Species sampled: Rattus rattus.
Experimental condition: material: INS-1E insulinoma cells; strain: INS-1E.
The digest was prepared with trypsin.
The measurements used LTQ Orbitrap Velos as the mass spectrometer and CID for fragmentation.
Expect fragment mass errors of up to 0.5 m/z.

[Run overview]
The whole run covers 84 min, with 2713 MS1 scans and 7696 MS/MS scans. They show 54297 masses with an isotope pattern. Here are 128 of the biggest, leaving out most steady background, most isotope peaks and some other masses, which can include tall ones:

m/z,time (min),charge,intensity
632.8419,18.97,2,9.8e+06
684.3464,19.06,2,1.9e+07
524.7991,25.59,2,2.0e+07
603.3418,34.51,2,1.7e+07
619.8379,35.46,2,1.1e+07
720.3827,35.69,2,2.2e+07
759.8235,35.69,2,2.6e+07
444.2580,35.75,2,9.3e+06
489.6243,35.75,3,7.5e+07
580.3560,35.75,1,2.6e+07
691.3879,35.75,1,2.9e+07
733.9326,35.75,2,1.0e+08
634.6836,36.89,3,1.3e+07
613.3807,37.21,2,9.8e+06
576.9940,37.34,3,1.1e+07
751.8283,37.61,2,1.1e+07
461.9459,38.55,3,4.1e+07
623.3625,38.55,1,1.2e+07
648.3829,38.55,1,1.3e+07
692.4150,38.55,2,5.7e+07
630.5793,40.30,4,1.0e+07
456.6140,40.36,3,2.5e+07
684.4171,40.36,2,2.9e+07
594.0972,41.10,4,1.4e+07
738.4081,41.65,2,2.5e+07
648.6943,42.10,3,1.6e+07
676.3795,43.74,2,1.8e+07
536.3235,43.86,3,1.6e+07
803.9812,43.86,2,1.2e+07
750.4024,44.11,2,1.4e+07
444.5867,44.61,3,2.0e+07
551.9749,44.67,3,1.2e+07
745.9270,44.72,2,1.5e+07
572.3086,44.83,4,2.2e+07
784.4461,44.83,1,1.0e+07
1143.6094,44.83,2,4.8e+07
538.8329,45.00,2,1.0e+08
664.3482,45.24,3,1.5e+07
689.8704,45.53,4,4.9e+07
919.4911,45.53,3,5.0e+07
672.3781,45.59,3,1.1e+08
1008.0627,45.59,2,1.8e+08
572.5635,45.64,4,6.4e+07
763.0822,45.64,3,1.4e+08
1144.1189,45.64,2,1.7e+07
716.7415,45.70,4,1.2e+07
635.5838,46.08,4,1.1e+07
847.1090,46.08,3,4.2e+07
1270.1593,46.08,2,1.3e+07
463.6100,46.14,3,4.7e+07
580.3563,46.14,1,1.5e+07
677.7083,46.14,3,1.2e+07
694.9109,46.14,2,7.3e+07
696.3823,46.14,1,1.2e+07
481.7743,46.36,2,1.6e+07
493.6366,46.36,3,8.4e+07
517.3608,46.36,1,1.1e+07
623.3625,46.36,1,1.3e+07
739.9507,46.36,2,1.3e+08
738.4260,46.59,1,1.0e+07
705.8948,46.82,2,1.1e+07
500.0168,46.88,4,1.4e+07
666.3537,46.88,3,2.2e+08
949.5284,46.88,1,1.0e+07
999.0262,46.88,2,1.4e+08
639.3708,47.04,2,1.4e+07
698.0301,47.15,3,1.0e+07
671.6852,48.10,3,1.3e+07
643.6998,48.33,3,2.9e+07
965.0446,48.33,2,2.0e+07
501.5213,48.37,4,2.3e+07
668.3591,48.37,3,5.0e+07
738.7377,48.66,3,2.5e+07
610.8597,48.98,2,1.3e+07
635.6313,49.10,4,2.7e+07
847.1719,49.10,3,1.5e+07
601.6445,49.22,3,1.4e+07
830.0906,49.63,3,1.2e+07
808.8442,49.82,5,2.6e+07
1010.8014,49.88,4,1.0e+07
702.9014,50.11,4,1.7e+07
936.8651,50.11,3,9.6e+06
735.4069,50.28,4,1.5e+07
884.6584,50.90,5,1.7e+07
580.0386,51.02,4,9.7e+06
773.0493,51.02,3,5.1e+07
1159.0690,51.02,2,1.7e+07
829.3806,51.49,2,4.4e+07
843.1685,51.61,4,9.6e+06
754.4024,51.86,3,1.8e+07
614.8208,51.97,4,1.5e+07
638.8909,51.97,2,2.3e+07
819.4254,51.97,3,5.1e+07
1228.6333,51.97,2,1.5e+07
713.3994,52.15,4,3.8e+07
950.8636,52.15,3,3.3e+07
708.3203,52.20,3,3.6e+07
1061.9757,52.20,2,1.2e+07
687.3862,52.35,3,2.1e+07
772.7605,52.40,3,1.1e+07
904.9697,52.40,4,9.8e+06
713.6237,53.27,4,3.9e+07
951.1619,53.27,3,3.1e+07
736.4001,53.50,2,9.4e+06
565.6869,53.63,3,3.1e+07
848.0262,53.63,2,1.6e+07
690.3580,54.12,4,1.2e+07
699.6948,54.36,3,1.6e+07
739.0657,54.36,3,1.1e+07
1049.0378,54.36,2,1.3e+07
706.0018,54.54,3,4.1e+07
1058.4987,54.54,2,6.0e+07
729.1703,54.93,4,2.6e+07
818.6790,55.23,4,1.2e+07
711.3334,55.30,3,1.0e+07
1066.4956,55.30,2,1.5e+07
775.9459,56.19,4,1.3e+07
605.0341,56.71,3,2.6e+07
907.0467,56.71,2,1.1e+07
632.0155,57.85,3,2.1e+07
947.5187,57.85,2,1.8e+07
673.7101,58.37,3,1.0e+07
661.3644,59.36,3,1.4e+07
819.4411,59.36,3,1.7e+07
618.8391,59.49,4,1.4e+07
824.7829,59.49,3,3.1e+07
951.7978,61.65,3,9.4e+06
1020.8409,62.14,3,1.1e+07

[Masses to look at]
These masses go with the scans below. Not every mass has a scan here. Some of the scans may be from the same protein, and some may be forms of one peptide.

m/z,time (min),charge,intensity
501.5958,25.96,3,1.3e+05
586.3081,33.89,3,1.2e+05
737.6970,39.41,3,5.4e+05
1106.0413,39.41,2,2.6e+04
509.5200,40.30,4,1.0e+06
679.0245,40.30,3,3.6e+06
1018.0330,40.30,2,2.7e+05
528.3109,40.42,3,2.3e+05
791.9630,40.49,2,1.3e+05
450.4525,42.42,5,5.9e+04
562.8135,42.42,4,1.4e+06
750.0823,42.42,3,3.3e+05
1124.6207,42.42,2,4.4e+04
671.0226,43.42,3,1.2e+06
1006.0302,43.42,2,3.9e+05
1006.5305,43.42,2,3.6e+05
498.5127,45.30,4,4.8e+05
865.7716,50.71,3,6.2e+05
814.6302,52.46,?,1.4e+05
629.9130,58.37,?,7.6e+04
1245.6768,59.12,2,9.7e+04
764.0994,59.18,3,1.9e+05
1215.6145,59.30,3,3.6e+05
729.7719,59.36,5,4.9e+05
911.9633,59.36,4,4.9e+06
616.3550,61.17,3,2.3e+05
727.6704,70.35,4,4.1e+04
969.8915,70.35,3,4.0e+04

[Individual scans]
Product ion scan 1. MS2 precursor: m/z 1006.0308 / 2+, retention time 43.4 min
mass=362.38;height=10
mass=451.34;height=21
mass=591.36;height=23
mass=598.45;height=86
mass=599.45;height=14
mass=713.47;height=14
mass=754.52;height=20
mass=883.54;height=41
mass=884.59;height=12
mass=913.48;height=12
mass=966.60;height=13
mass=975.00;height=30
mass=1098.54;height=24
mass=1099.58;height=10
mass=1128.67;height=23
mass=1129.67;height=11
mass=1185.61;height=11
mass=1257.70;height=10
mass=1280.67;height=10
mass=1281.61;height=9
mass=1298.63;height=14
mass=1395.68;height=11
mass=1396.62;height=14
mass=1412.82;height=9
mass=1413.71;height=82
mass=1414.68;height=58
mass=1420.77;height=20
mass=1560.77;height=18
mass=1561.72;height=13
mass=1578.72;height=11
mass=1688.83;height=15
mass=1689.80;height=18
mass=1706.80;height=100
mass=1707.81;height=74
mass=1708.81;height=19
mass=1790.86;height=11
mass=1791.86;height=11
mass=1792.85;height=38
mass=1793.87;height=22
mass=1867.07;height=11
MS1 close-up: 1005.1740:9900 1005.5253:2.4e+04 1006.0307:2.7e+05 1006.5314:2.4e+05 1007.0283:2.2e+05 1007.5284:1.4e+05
Best hit: (itraq8)-GTQYETNSLDFK(itraq8)
P(correct): 0.99
Peak annotations:
* 451.34 = y1
* 598.45 = y2
* 713.47 = y3
* 913.48 = y5
* 1128.67 = y7
* 1257.70 = y8
* 1420.77 = y9
* 362.38 = b1
* 591.36 = b3
* 754.52 = b4
* 883.54 = b5
* 1098.54 = b7
* 1185.61 = b8
* 1298.63 = b9
* 1413.71 = b10
* 1560.77 = b11
* 966.60 = b6-H2O
* 1280.67 = b9-H2O
* 1395.68 = b10-H2O
* 1396.62 = b10-NH3
* 599.45 = y2 iso1
* 884.59 = b5 iso1
* 1099.58 = b7 iso1
* 1129.67 = y7 iso1
* 1281.61 = b9-H2O iso1
* 1414.68 = b10 iso1
* 1561.72 = b11 iso1

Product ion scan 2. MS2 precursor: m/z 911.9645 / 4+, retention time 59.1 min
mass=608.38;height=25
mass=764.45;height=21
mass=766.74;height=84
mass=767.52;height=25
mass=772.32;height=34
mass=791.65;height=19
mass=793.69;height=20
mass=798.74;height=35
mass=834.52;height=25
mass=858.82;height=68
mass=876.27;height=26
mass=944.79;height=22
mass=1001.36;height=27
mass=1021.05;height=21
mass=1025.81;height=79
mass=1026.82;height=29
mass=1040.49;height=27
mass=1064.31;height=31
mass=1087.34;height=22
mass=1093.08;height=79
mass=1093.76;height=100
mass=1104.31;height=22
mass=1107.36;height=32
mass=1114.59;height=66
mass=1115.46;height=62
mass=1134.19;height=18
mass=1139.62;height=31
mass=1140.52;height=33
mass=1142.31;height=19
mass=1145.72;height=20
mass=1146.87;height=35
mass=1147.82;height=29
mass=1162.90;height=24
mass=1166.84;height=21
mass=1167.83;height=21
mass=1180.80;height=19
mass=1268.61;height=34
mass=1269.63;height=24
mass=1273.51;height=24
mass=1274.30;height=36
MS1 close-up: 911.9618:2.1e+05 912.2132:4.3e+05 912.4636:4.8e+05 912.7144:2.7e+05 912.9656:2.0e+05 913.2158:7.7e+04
Best hit: (itraq8)-SENEEFVEVGRLGPSDYFGEIALLM(ox)NRPR
P(correct): 0.90
Peak annotations:
* 764.45 = b4
* 1040.49 = b6
* 1268.61 = b8
* 1025.81 = b16++
* 1107.36 = b17++
* 1180.80 = b18++
* 1273.51 = b20++
* 876.27 = b13++ or b5-NH3
* 1139.62 = b7 or y20++
* 1269.63 = b8 iso1

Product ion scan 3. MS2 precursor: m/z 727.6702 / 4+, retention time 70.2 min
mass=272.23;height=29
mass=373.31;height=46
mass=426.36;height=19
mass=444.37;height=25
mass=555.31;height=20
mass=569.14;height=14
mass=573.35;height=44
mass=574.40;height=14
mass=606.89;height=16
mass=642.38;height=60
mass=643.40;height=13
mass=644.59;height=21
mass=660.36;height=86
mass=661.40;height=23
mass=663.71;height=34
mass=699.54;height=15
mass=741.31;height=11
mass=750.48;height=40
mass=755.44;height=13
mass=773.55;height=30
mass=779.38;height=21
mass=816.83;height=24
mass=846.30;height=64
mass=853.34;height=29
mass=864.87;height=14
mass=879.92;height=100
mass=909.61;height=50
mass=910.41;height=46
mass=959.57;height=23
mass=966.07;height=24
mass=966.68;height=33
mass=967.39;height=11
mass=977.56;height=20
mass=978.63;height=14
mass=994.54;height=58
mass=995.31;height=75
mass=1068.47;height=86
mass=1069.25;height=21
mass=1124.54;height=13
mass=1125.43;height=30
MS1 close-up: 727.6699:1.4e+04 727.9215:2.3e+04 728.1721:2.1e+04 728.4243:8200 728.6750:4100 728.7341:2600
Best hit: (itraq8)-ILSVPK(itraq8)VDDEILGFISEATPR
P(correct): 0.99
Peak annotations:
* 272.23 = y2
* 373.31 = y3
* 444.37 = y4
* 573.35 = y5
* 660.36 = y6
* 773.55 = y7
* 977.56 = y9
* 853.34 = b10++
* 909.61 = b11++
* 966.07 = b12++
* 994.54 = b13++
* 1068.47 = b14++
* 426.36 = y4-H2O
* 555.31 = y5-H2O
* 642.38 = y6-H2O
* 755.44 = y7-H2O
* 959.57 = y9-H2O
* 699.54 = b4-H2O
* 574.40 = y5 iso1
* 661.40 = y6 iso1
* 978.63 = y9 iso1

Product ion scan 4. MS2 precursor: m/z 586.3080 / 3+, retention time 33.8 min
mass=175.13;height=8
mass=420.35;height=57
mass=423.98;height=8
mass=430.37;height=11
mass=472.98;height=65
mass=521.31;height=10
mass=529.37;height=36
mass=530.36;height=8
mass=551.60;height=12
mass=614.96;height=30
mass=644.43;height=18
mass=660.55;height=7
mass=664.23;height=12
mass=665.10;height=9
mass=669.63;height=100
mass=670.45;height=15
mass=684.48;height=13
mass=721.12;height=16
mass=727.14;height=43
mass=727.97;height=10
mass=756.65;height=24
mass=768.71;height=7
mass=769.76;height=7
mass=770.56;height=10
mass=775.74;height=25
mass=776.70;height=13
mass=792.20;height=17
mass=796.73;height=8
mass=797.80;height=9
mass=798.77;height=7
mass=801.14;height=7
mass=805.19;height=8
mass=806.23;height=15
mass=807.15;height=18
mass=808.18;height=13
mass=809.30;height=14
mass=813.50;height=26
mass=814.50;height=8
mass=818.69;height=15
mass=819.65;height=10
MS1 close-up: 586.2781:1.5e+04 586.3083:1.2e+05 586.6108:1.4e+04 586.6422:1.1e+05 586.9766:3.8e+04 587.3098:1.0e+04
Best hit: (itraq8)-DTYEGSRDVLAAR
P(correct): 0.99
Peak annotations:
* 175.13 = y1
* 430.37 = y4
* 529.37 = y5
* 644.43 = y6
* 472.98 = y9++
* 669.63 = y12++
* 420.35 = b1
* 521.31 = b2
* 684.48 = b3
* 813.50 = b4
* 614.96 = b8++
* 721.12 = b10++
* 756.65 = b11++
* 792.20 = b12++
* 660.55 = y12-H2O++
* 530.36 = y5 iso1
* 814.50 = b4 iso1

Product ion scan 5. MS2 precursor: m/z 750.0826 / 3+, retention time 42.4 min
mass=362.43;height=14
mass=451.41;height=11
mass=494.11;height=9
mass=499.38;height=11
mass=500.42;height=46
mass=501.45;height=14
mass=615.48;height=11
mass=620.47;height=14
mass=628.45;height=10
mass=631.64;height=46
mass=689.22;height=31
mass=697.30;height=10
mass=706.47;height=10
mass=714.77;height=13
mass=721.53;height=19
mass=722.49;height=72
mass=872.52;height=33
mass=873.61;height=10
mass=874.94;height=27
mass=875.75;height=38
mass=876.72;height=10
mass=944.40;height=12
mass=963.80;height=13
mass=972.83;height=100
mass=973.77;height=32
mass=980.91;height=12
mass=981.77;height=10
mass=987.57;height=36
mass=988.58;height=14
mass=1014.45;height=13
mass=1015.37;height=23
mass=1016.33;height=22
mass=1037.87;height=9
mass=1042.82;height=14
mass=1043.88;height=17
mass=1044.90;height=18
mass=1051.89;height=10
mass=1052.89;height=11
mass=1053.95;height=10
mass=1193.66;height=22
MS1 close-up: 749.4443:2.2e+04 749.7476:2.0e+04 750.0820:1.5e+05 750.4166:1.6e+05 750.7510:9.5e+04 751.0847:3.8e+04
Best hit: (itraq8)-GHEEDDITK(itraq8)DIVLR
P(correct): 0.99
Peak annotations:
* 500.42 = y4
* 615.48 = y5
* 631.64 = y8++
* 689.22 = y9++
* 875.75 = y12++
* 944.40 = y13++
* 362.43 = b1
* 499.38 = b2
* 628.45 = b3
* 872.52 = b5
* 987.57 = b6
* 874.94 = b10++
* 1037.87 = b13++
* 501.45 = y4 iso1
* 873.61 = b5 iso1
* 988.58 = b6 iso1

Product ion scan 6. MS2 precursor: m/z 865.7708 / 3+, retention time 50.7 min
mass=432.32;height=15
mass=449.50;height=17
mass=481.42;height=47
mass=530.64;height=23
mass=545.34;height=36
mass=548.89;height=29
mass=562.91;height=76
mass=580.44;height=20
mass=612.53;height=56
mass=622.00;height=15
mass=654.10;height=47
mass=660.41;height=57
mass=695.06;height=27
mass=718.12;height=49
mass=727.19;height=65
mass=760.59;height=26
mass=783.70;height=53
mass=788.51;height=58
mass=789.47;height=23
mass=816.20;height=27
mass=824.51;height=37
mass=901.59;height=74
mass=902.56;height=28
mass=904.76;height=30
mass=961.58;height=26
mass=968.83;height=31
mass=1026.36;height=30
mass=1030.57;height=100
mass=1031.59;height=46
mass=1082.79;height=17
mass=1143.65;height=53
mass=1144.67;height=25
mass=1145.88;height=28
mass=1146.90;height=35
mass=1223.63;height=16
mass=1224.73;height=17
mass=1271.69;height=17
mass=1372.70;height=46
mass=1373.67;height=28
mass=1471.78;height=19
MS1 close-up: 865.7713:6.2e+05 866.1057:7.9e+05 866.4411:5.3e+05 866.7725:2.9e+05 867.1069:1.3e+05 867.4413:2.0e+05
Best hit: (itraq8)-AAM(ox)TEHYVTQLELQDLQER
P(correct): 0.99
Peak annotations:
* 432.32 = y3
* 545.34 = y4
* 660.41 = y5
* 788.51 = y6
* 901.59 = y7
* 1030.57 = y8
* 1143.65 = y9
* 1271.69 = y10
* 1372.70 = y11
* 1471.78 = y12
* 824.51 = b5
* 961.58 = b6
* 481.42 = b6++
* 562.91 = b7++
* 1223.63 = b8
* 612.53 = b8++
* 727.19 = b10++
* 783.70 = b11++
* 904.76 = b13++
* 968.83 = b14++
* 1026.36 = b15++
* 1082.79 = b16++
* 1146.90 = b17++
* 654.10 = b9-H2O++
* 718.12 = b10-H2O++
* 789.47 = y6 iso1
* 902.56 = y7 iso1
* 1031.59 = y8 iso1
* 1144.67 = y9 iso1
* 1373.67 = y11 iso1

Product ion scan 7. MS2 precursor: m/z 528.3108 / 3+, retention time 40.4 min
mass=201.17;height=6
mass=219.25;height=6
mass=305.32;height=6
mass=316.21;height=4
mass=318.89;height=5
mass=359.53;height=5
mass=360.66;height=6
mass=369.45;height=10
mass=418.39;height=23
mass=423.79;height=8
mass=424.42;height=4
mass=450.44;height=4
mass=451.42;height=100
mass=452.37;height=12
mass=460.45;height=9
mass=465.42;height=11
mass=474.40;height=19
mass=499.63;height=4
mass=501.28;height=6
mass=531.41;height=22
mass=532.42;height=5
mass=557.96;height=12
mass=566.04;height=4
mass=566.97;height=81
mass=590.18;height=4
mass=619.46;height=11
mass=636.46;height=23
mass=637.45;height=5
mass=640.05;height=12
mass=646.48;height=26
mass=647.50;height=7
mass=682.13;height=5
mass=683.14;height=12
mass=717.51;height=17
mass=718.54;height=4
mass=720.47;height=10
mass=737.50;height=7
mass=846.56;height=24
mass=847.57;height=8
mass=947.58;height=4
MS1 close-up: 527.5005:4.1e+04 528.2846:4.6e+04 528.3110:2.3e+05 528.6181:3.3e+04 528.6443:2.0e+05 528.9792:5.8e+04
Best hit: (itraq8)-LIDAETNAK(itraq8)
P(correct): 0.99
Peak annotations:
* 451.42 = y1
* 636.46 = y3
* 318.89 = y3++
* 737.50 = y4
* 369.45 = y4++
* 418.39 = b1
* 531.41 = b2
* 646.48 = b3
* 717.51 = b4
* 359.53 = b4++
* 846.56 = b5
* 423.79 = b5++
* 947.58 = b6
* 474.40 = b6++
* 566.97 = b8++
* 619.46 = y3-NH3
* 720.47 = y4-NH3
* 460.45 = y6-H2O++
* 465.42 = b6-H2O++
* 557.96 = b8-H2O++
* 452.37 = y1 iso1
* 532.42 = b2 iso1
* 637.45 = y3 iso1
* 647.50 = b3 iso1
* 718.54 = b4 iso1
* 847.57 = b5 iso1

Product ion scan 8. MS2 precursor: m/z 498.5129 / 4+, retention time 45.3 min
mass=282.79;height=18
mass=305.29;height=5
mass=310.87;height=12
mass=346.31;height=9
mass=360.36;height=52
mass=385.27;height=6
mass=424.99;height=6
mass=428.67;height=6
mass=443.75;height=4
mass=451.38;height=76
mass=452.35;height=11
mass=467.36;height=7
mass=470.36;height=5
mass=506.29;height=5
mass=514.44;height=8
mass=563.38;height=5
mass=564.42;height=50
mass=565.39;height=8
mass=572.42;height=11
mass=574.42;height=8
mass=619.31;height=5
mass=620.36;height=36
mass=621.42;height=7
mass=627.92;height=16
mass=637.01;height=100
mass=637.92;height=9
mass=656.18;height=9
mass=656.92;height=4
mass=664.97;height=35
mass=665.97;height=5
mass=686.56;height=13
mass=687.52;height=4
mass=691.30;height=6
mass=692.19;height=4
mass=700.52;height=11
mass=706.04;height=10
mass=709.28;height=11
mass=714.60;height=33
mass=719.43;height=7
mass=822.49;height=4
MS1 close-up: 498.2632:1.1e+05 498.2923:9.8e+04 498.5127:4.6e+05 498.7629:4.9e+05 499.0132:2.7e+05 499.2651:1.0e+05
Best hit: (itraq8)-SNNVEM(ox)DW(diox)VLK(itraq8)
P(correct): 0.85
Also possible: another sequence or form (prob. 0.15)
Peak annotations:
* 451.38 = y1
* 564.42 = y2
* 282.79 = y2++
* 572.42 = y6++
* 637.01 = y7++
* 686.56 = y8++
* 506.29 = b2
* 620.36 = b3
* 310.87 = b3++
* 719.43 = b4
* 360.36 = b4++
* 424.99 = b5++
* 664.97 = b8++
* 714.60 = b9++
* 627.92 = y7-H2O++
* 452.35 = y1 iso1
* 565.39 = y2 iso1
* 621.42 = b3 iso1

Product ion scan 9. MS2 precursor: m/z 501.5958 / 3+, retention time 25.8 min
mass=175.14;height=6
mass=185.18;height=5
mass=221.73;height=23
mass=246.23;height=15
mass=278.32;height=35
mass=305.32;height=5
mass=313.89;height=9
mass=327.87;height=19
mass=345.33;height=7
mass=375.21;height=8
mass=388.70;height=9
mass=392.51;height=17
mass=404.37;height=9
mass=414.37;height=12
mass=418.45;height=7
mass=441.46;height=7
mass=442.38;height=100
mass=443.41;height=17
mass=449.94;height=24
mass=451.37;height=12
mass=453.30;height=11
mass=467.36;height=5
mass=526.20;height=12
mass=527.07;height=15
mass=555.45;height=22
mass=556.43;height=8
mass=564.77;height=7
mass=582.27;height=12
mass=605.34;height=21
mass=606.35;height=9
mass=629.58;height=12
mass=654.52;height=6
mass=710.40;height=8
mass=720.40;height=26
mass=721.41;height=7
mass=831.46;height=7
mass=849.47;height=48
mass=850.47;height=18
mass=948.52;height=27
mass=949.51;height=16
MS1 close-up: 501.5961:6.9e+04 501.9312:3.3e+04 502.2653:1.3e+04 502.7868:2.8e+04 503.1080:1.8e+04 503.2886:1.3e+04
Best hit: (itraq8)-HIVEDTEEAR
P(correct): 0.99
Peak annotations:
* 175.14 = y1
* 246.23 = y2
* 375.21 = y3
* 605.34 = y5
* 720.40 = y6
* 849.47 = y7
* 948.52 = y8
* 442.38 = b1
* 221.73 = b1++
* 555.45 = b2
* 278.32 = b2++
* 654.52 = b3
* 327.87 = b3++
* 392.51 = b4++
* 449.94 = b5++
* 564.77 = b7++
* 629.58 = b8++
* 831.46 = y7-H2O
* 414.37 = a1
* 443.41 = b1 iso1
* 556.43 = b2 iso1
* 606.35 = y5 iso1
* 721.41 = y6 iso1
* 850.47 = y7 iso1
* 949.51 = y8 iso1

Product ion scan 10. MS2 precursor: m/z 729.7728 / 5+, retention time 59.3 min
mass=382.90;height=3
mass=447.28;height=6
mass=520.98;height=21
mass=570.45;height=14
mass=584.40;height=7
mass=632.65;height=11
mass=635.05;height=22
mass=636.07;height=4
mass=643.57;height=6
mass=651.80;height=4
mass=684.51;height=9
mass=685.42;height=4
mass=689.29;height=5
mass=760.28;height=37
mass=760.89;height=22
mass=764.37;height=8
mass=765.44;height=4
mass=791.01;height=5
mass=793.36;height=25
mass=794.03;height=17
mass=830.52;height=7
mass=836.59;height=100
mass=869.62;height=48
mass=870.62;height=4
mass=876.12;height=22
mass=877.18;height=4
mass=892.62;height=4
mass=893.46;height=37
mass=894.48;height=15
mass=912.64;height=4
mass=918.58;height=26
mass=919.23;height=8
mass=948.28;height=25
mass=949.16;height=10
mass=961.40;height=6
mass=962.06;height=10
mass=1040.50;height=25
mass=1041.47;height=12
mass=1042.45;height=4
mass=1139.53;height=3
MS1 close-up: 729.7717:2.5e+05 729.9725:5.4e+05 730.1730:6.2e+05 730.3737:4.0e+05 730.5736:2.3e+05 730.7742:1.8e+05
Best hit: (itraq8)-SENEEFVEVGRLGPSDYFGEIALLM(ox)NRPR
P(correct): 0.90
Peak annotations:
* 689.29 = y5
* 643.57 = y11++
* 948.28 = y16++
* 632.65 = y16+++
* 760.28 = y20+++
* 793.36 = y21+++
* 836.59 = y22+++
* 764.37 = b4
* 893.46 = b5
* 1040.50 = b6
* 520.98 = b6++
* 1139.53 = b7
* 570.45 = b7++
* 684.51 = b9++
* 791.01 = b11++
* 876.12 = b13++
* 765.44 = b4 iso1
* 894.48 = b5 iso1
* 1041.47 = b6 iso1

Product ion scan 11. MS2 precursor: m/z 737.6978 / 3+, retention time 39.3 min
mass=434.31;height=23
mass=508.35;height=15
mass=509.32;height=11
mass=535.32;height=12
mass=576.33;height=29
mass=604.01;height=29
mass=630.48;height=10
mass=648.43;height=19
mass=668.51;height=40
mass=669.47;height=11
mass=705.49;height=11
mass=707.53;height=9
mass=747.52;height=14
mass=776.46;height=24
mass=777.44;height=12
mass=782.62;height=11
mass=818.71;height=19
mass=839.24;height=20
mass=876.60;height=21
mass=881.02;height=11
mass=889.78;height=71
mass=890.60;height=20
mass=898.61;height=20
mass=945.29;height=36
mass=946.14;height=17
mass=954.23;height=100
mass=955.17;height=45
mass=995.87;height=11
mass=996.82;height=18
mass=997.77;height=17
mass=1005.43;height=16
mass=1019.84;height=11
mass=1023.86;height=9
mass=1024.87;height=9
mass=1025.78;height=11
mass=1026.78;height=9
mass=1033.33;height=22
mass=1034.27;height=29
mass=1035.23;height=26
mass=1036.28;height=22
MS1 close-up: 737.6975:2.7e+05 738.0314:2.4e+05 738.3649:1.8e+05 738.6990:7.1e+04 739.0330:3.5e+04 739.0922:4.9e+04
Best hit: (itraq8)-ETLVEEC(cam)NRAEC(cam)IQR
P(correct): 0.99
Peak annotations:
* 576.33 = y4
* 705.49 = y5
* 776.46 = y6
* 604.01 = y9++
* 668.51 = y10++
* 782.62 = y12++
* 839.24 = y13++
* 889.78 = y14++
* 434.31 = b1
* 535.32 = b2
* 648.43 = b3
* 747.52 = b4
* 876.60 = b5
* 818.71 = b11++
* 898.61 = b12++
* 777.44 = y6 iso1

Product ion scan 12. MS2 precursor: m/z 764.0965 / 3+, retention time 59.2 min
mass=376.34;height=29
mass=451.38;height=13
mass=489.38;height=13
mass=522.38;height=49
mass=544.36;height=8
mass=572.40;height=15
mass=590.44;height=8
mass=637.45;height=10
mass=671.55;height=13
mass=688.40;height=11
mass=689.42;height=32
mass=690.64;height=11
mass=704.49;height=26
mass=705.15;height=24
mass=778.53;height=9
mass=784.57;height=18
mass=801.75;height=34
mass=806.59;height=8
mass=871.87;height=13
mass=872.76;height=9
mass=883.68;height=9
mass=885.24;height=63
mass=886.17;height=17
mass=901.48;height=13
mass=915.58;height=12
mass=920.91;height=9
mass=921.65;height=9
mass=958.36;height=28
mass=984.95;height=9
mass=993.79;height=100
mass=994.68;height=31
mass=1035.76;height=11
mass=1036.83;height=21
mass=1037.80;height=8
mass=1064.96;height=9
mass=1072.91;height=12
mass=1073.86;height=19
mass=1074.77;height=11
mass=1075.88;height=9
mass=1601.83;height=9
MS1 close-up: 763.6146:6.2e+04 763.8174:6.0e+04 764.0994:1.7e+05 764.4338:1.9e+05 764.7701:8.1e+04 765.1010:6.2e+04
Best hit: no peptide assigned

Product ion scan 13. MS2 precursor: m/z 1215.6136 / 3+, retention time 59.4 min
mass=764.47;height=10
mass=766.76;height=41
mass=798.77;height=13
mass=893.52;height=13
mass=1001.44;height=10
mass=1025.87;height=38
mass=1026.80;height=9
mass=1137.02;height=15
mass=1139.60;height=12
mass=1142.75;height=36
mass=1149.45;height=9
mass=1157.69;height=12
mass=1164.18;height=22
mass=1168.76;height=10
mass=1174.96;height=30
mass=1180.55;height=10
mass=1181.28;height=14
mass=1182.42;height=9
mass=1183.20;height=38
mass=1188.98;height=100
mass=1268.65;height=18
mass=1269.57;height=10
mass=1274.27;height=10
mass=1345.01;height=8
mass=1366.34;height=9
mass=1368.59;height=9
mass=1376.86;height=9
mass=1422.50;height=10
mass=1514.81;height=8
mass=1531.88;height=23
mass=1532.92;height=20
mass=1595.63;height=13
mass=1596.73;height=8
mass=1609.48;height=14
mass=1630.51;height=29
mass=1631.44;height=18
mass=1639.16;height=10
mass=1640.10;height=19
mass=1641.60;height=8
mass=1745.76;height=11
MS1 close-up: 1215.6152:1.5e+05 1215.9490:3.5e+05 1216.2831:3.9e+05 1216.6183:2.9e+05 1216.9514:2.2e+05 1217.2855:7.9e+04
Same neutral mass as scan 2, in a different charge state and at about the same time. Recurring here: scan 2's b4, b8 and b16++.
Best hit: (itraq8)-SENEEFVEVGRLGPSDYFGEIALLM(ox)NRPR
P(correct): 0.90
Peak annotations:
* 798.77 = y13++
* 1188.98 = y21++
* 1376.86 = y24++
* 764.47 = b4
* 893.52 = b5
* 1268.65 = b8
* 1025.87 = b16++
* 1422.50 = b23++
* 1609.48 = b26++
* 1157.69 = b28+++
* 1139.60 = b7 or y20++
* 1269.57 = b8 iso1

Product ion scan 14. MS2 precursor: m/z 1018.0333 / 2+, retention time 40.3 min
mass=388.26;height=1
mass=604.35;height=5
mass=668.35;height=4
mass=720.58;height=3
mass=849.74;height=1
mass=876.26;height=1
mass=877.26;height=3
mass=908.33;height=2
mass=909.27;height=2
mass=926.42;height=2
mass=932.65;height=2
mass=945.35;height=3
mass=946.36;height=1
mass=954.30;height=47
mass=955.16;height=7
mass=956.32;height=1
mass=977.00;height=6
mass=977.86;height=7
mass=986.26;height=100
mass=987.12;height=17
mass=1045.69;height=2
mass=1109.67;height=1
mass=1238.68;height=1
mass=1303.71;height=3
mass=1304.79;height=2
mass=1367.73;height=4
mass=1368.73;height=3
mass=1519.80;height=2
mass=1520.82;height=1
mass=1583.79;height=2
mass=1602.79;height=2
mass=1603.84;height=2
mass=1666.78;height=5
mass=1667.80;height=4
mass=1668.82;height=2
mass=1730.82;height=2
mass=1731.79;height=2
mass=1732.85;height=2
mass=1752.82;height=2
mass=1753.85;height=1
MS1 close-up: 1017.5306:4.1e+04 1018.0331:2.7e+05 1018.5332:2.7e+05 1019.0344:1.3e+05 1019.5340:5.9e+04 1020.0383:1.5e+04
Best hit: (itraq8)-M(ox)TDEEIM(ox)EK(itraq8)LR
P(correct): 0.90
Peak annotations:
* 720.58 = y3
* 1367.73 = y8
* 668.35 = b3
* 926.42 = b5
* 1730.82 = b9-NH3
* 1368.73 = y8 iso1
* 1731.79 = b9-NH3 iso1

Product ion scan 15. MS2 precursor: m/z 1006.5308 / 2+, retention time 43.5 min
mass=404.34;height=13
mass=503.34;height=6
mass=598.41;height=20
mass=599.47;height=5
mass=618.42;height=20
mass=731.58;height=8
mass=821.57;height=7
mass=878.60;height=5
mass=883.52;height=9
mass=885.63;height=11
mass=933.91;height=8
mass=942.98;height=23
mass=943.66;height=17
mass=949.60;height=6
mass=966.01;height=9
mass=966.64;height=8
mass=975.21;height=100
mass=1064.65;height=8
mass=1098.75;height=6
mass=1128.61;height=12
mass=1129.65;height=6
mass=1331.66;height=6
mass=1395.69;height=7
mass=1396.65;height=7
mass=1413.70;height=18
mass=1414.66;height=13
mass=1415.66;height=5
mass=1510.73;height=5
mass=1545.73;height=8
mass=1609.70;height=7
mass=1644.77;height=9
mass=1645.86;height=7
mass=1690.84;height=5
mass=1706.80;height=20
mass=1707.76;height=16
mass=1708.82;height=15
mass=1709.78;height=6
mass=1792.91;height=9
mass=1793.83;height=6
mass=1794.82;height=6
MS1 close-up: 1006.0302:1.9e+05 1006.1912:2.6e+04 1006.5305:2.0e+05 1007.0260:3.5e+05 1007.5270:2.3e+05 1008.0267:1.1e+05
Best hit: (itraq8)-GTQYETNSLDFK(itraq8) at M+1
P(correct): 0.65
Also possible: another sequence or form (prob. 0.35)
Peak annotations:
* 598.41 = y2
* 1128.61 = y7
* 883.52 = b5
* 1098.75 = b7
* 1413.70 = b10
* 966.64 = b6-H2O
* 1395.69 = b10-H2O
* 599.47 = y2 iso1
* 1129.65 = y7 iso1
* 1414.66 = b10 iso1

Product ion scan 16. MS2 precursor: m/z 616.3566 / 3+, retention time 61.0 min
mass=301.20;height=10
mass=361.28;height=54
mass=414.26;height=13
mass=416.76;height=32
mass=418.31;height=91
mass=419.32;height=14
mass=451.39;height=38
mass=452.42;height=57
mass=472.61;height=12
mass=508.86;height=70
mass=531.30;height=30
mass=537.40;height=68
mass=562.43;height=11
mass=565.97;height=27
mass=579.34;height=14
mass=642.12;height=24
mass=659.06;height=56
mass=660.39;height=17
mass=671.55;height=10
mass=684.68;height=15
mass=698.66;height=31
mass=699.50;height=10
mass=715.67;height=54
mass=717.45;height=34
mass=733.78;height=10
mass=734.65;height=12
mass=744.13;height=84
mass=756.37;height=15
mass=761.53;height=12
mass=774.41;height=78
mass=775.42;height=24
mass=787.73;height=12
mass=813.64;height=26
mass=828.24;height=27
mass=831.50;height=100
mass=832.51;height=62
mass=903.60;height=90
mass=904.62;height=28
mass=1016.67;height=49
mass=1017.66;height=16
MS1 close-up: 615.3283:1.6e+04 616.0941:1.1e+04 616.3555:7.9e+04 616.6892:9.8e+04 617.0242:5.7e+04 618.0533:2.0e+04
Best hit: no peptide assigned

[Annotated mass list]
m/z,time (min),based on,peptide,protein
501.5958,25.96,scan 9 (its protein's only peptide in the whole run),(itraq8)-HIVEDTEEAR,Mtr (rests on one peptide)
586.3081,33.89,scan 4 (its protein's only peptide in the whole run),(itraq8)-DTYEGSRDVLAAR,Rtn4 (rests on one peptide)
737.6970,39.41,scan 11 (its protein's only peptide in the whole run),(itraq8)-ETLVEEC(cam)NRAEC(cam)IQR,Hnf1a (rests on one peptide)
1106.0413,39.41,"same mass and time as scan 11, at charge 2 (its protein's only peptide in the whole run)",(itraq8)-ETLVEEC(cam)NRAEC(cam)IQR,Hnf1a (rests on one peptide)
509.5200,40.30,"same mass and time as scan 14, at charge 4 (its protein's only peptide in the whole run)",(itraq8)-M(ox)TDEEIM(ox)EK(itraq8)LR,Pak2 (rests on one peptide)
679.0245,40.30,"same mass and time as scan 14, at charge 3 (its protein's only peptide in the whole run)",(itraq8)-M(ox)TDEEIM(ox)EK(itraq8)LR,Pak2 (rests on one peptide)
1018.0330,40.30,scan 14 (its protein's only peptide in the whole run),(itraq8)-M(ox)TDEEIM(ox)EK(itraq8)LR,Pak2 (rests on one peptide)
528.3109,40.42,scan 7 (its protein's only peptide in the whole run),(itraq8)-LIDAETNAK(itraq8),Tkfc (rests on one peptide)
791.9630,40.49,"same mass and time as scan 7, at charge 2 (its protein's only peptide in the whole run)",(itraq8)-LIDAETNAK(itraq8),Tkfc (rests on one peptide)
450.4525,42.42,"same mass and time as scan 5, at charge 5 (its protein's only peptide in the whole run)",(itraq8)-GHEEDDITK(itraq8)DIVLR,Wfs1 (rests on one peptide)
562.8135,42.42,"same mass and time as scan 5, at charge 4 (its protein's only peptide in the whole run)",(itraq8)-GHEEDDITK(itraq8)DIVLR,Wfs1 (rests on one peptide)
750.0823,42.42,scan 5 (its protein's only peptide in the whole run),(itraq8)-GHEEDDITK(itraq8)DIVLR,Wfs1 (rests on one peptide)
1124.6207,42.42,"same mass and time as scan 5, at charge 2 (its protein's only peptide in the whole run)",(itraq8)-GHEEDDITK(itraq8)DIVLR,Wfs1 (rests on one peptide)
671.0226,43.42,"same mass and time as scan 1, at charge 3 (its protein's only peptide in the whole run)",(itraq8)-GTQYETNSLDFK(itraq8),Cdh4 (rests on one peptide)
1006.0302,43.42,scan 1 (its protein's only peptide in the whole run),(itraq8)-GTQYETNSLDFK(itraq8),Cdh4 (rests on one peptide)
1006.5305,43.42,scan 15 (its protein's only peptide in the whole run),(itraq8)-GTQYETNSLDFK(itraq8) at M+1 (uncertain),"Cdh4, if the peptide is right (rests on one peptide)"
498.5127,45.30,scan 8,(itraq8)-SNNVEM(ox)DW(diox)VLK(itraq8),Hnrnph1
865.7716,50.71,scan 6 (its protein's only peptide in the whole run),(itraq8)-AAM(ox)TEHYVTQLELQDLQER,Syne1 (rests on one peptide)
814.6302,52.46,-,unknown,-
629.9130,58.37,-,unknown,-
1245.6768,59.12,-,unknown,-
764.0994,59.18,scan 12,unknown,-
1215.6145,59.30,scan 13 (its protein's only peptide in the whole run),(itraq8)-SENEEFVEVGRLGPSDYFGEIALLM(ox)NRPR,Prkar1a (rests on one peptide)
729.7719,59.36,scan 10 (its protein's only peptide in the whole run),(itraq8)-SENEEFVEVGRLGPSDYFGEIALLM(ox)NRPR,Prkar1a (rests on one peptide)
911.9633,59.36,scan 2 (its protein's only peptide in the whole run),(itraq8)-SENEEFVEVGRLGPSDYFGEIALLM(ox)NRPR,Prkar1a (rests on one peptide)
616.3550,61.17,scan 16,unknown,-
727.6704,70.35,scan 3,(itraq8)-ILSVPK(itraq8)VDDEILGFISEATPR,Tmpo
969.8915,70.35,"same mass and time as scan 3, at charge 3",(itraq8)-ILSVPK(itraq8)VDDEILGFISEATPR,Tmpo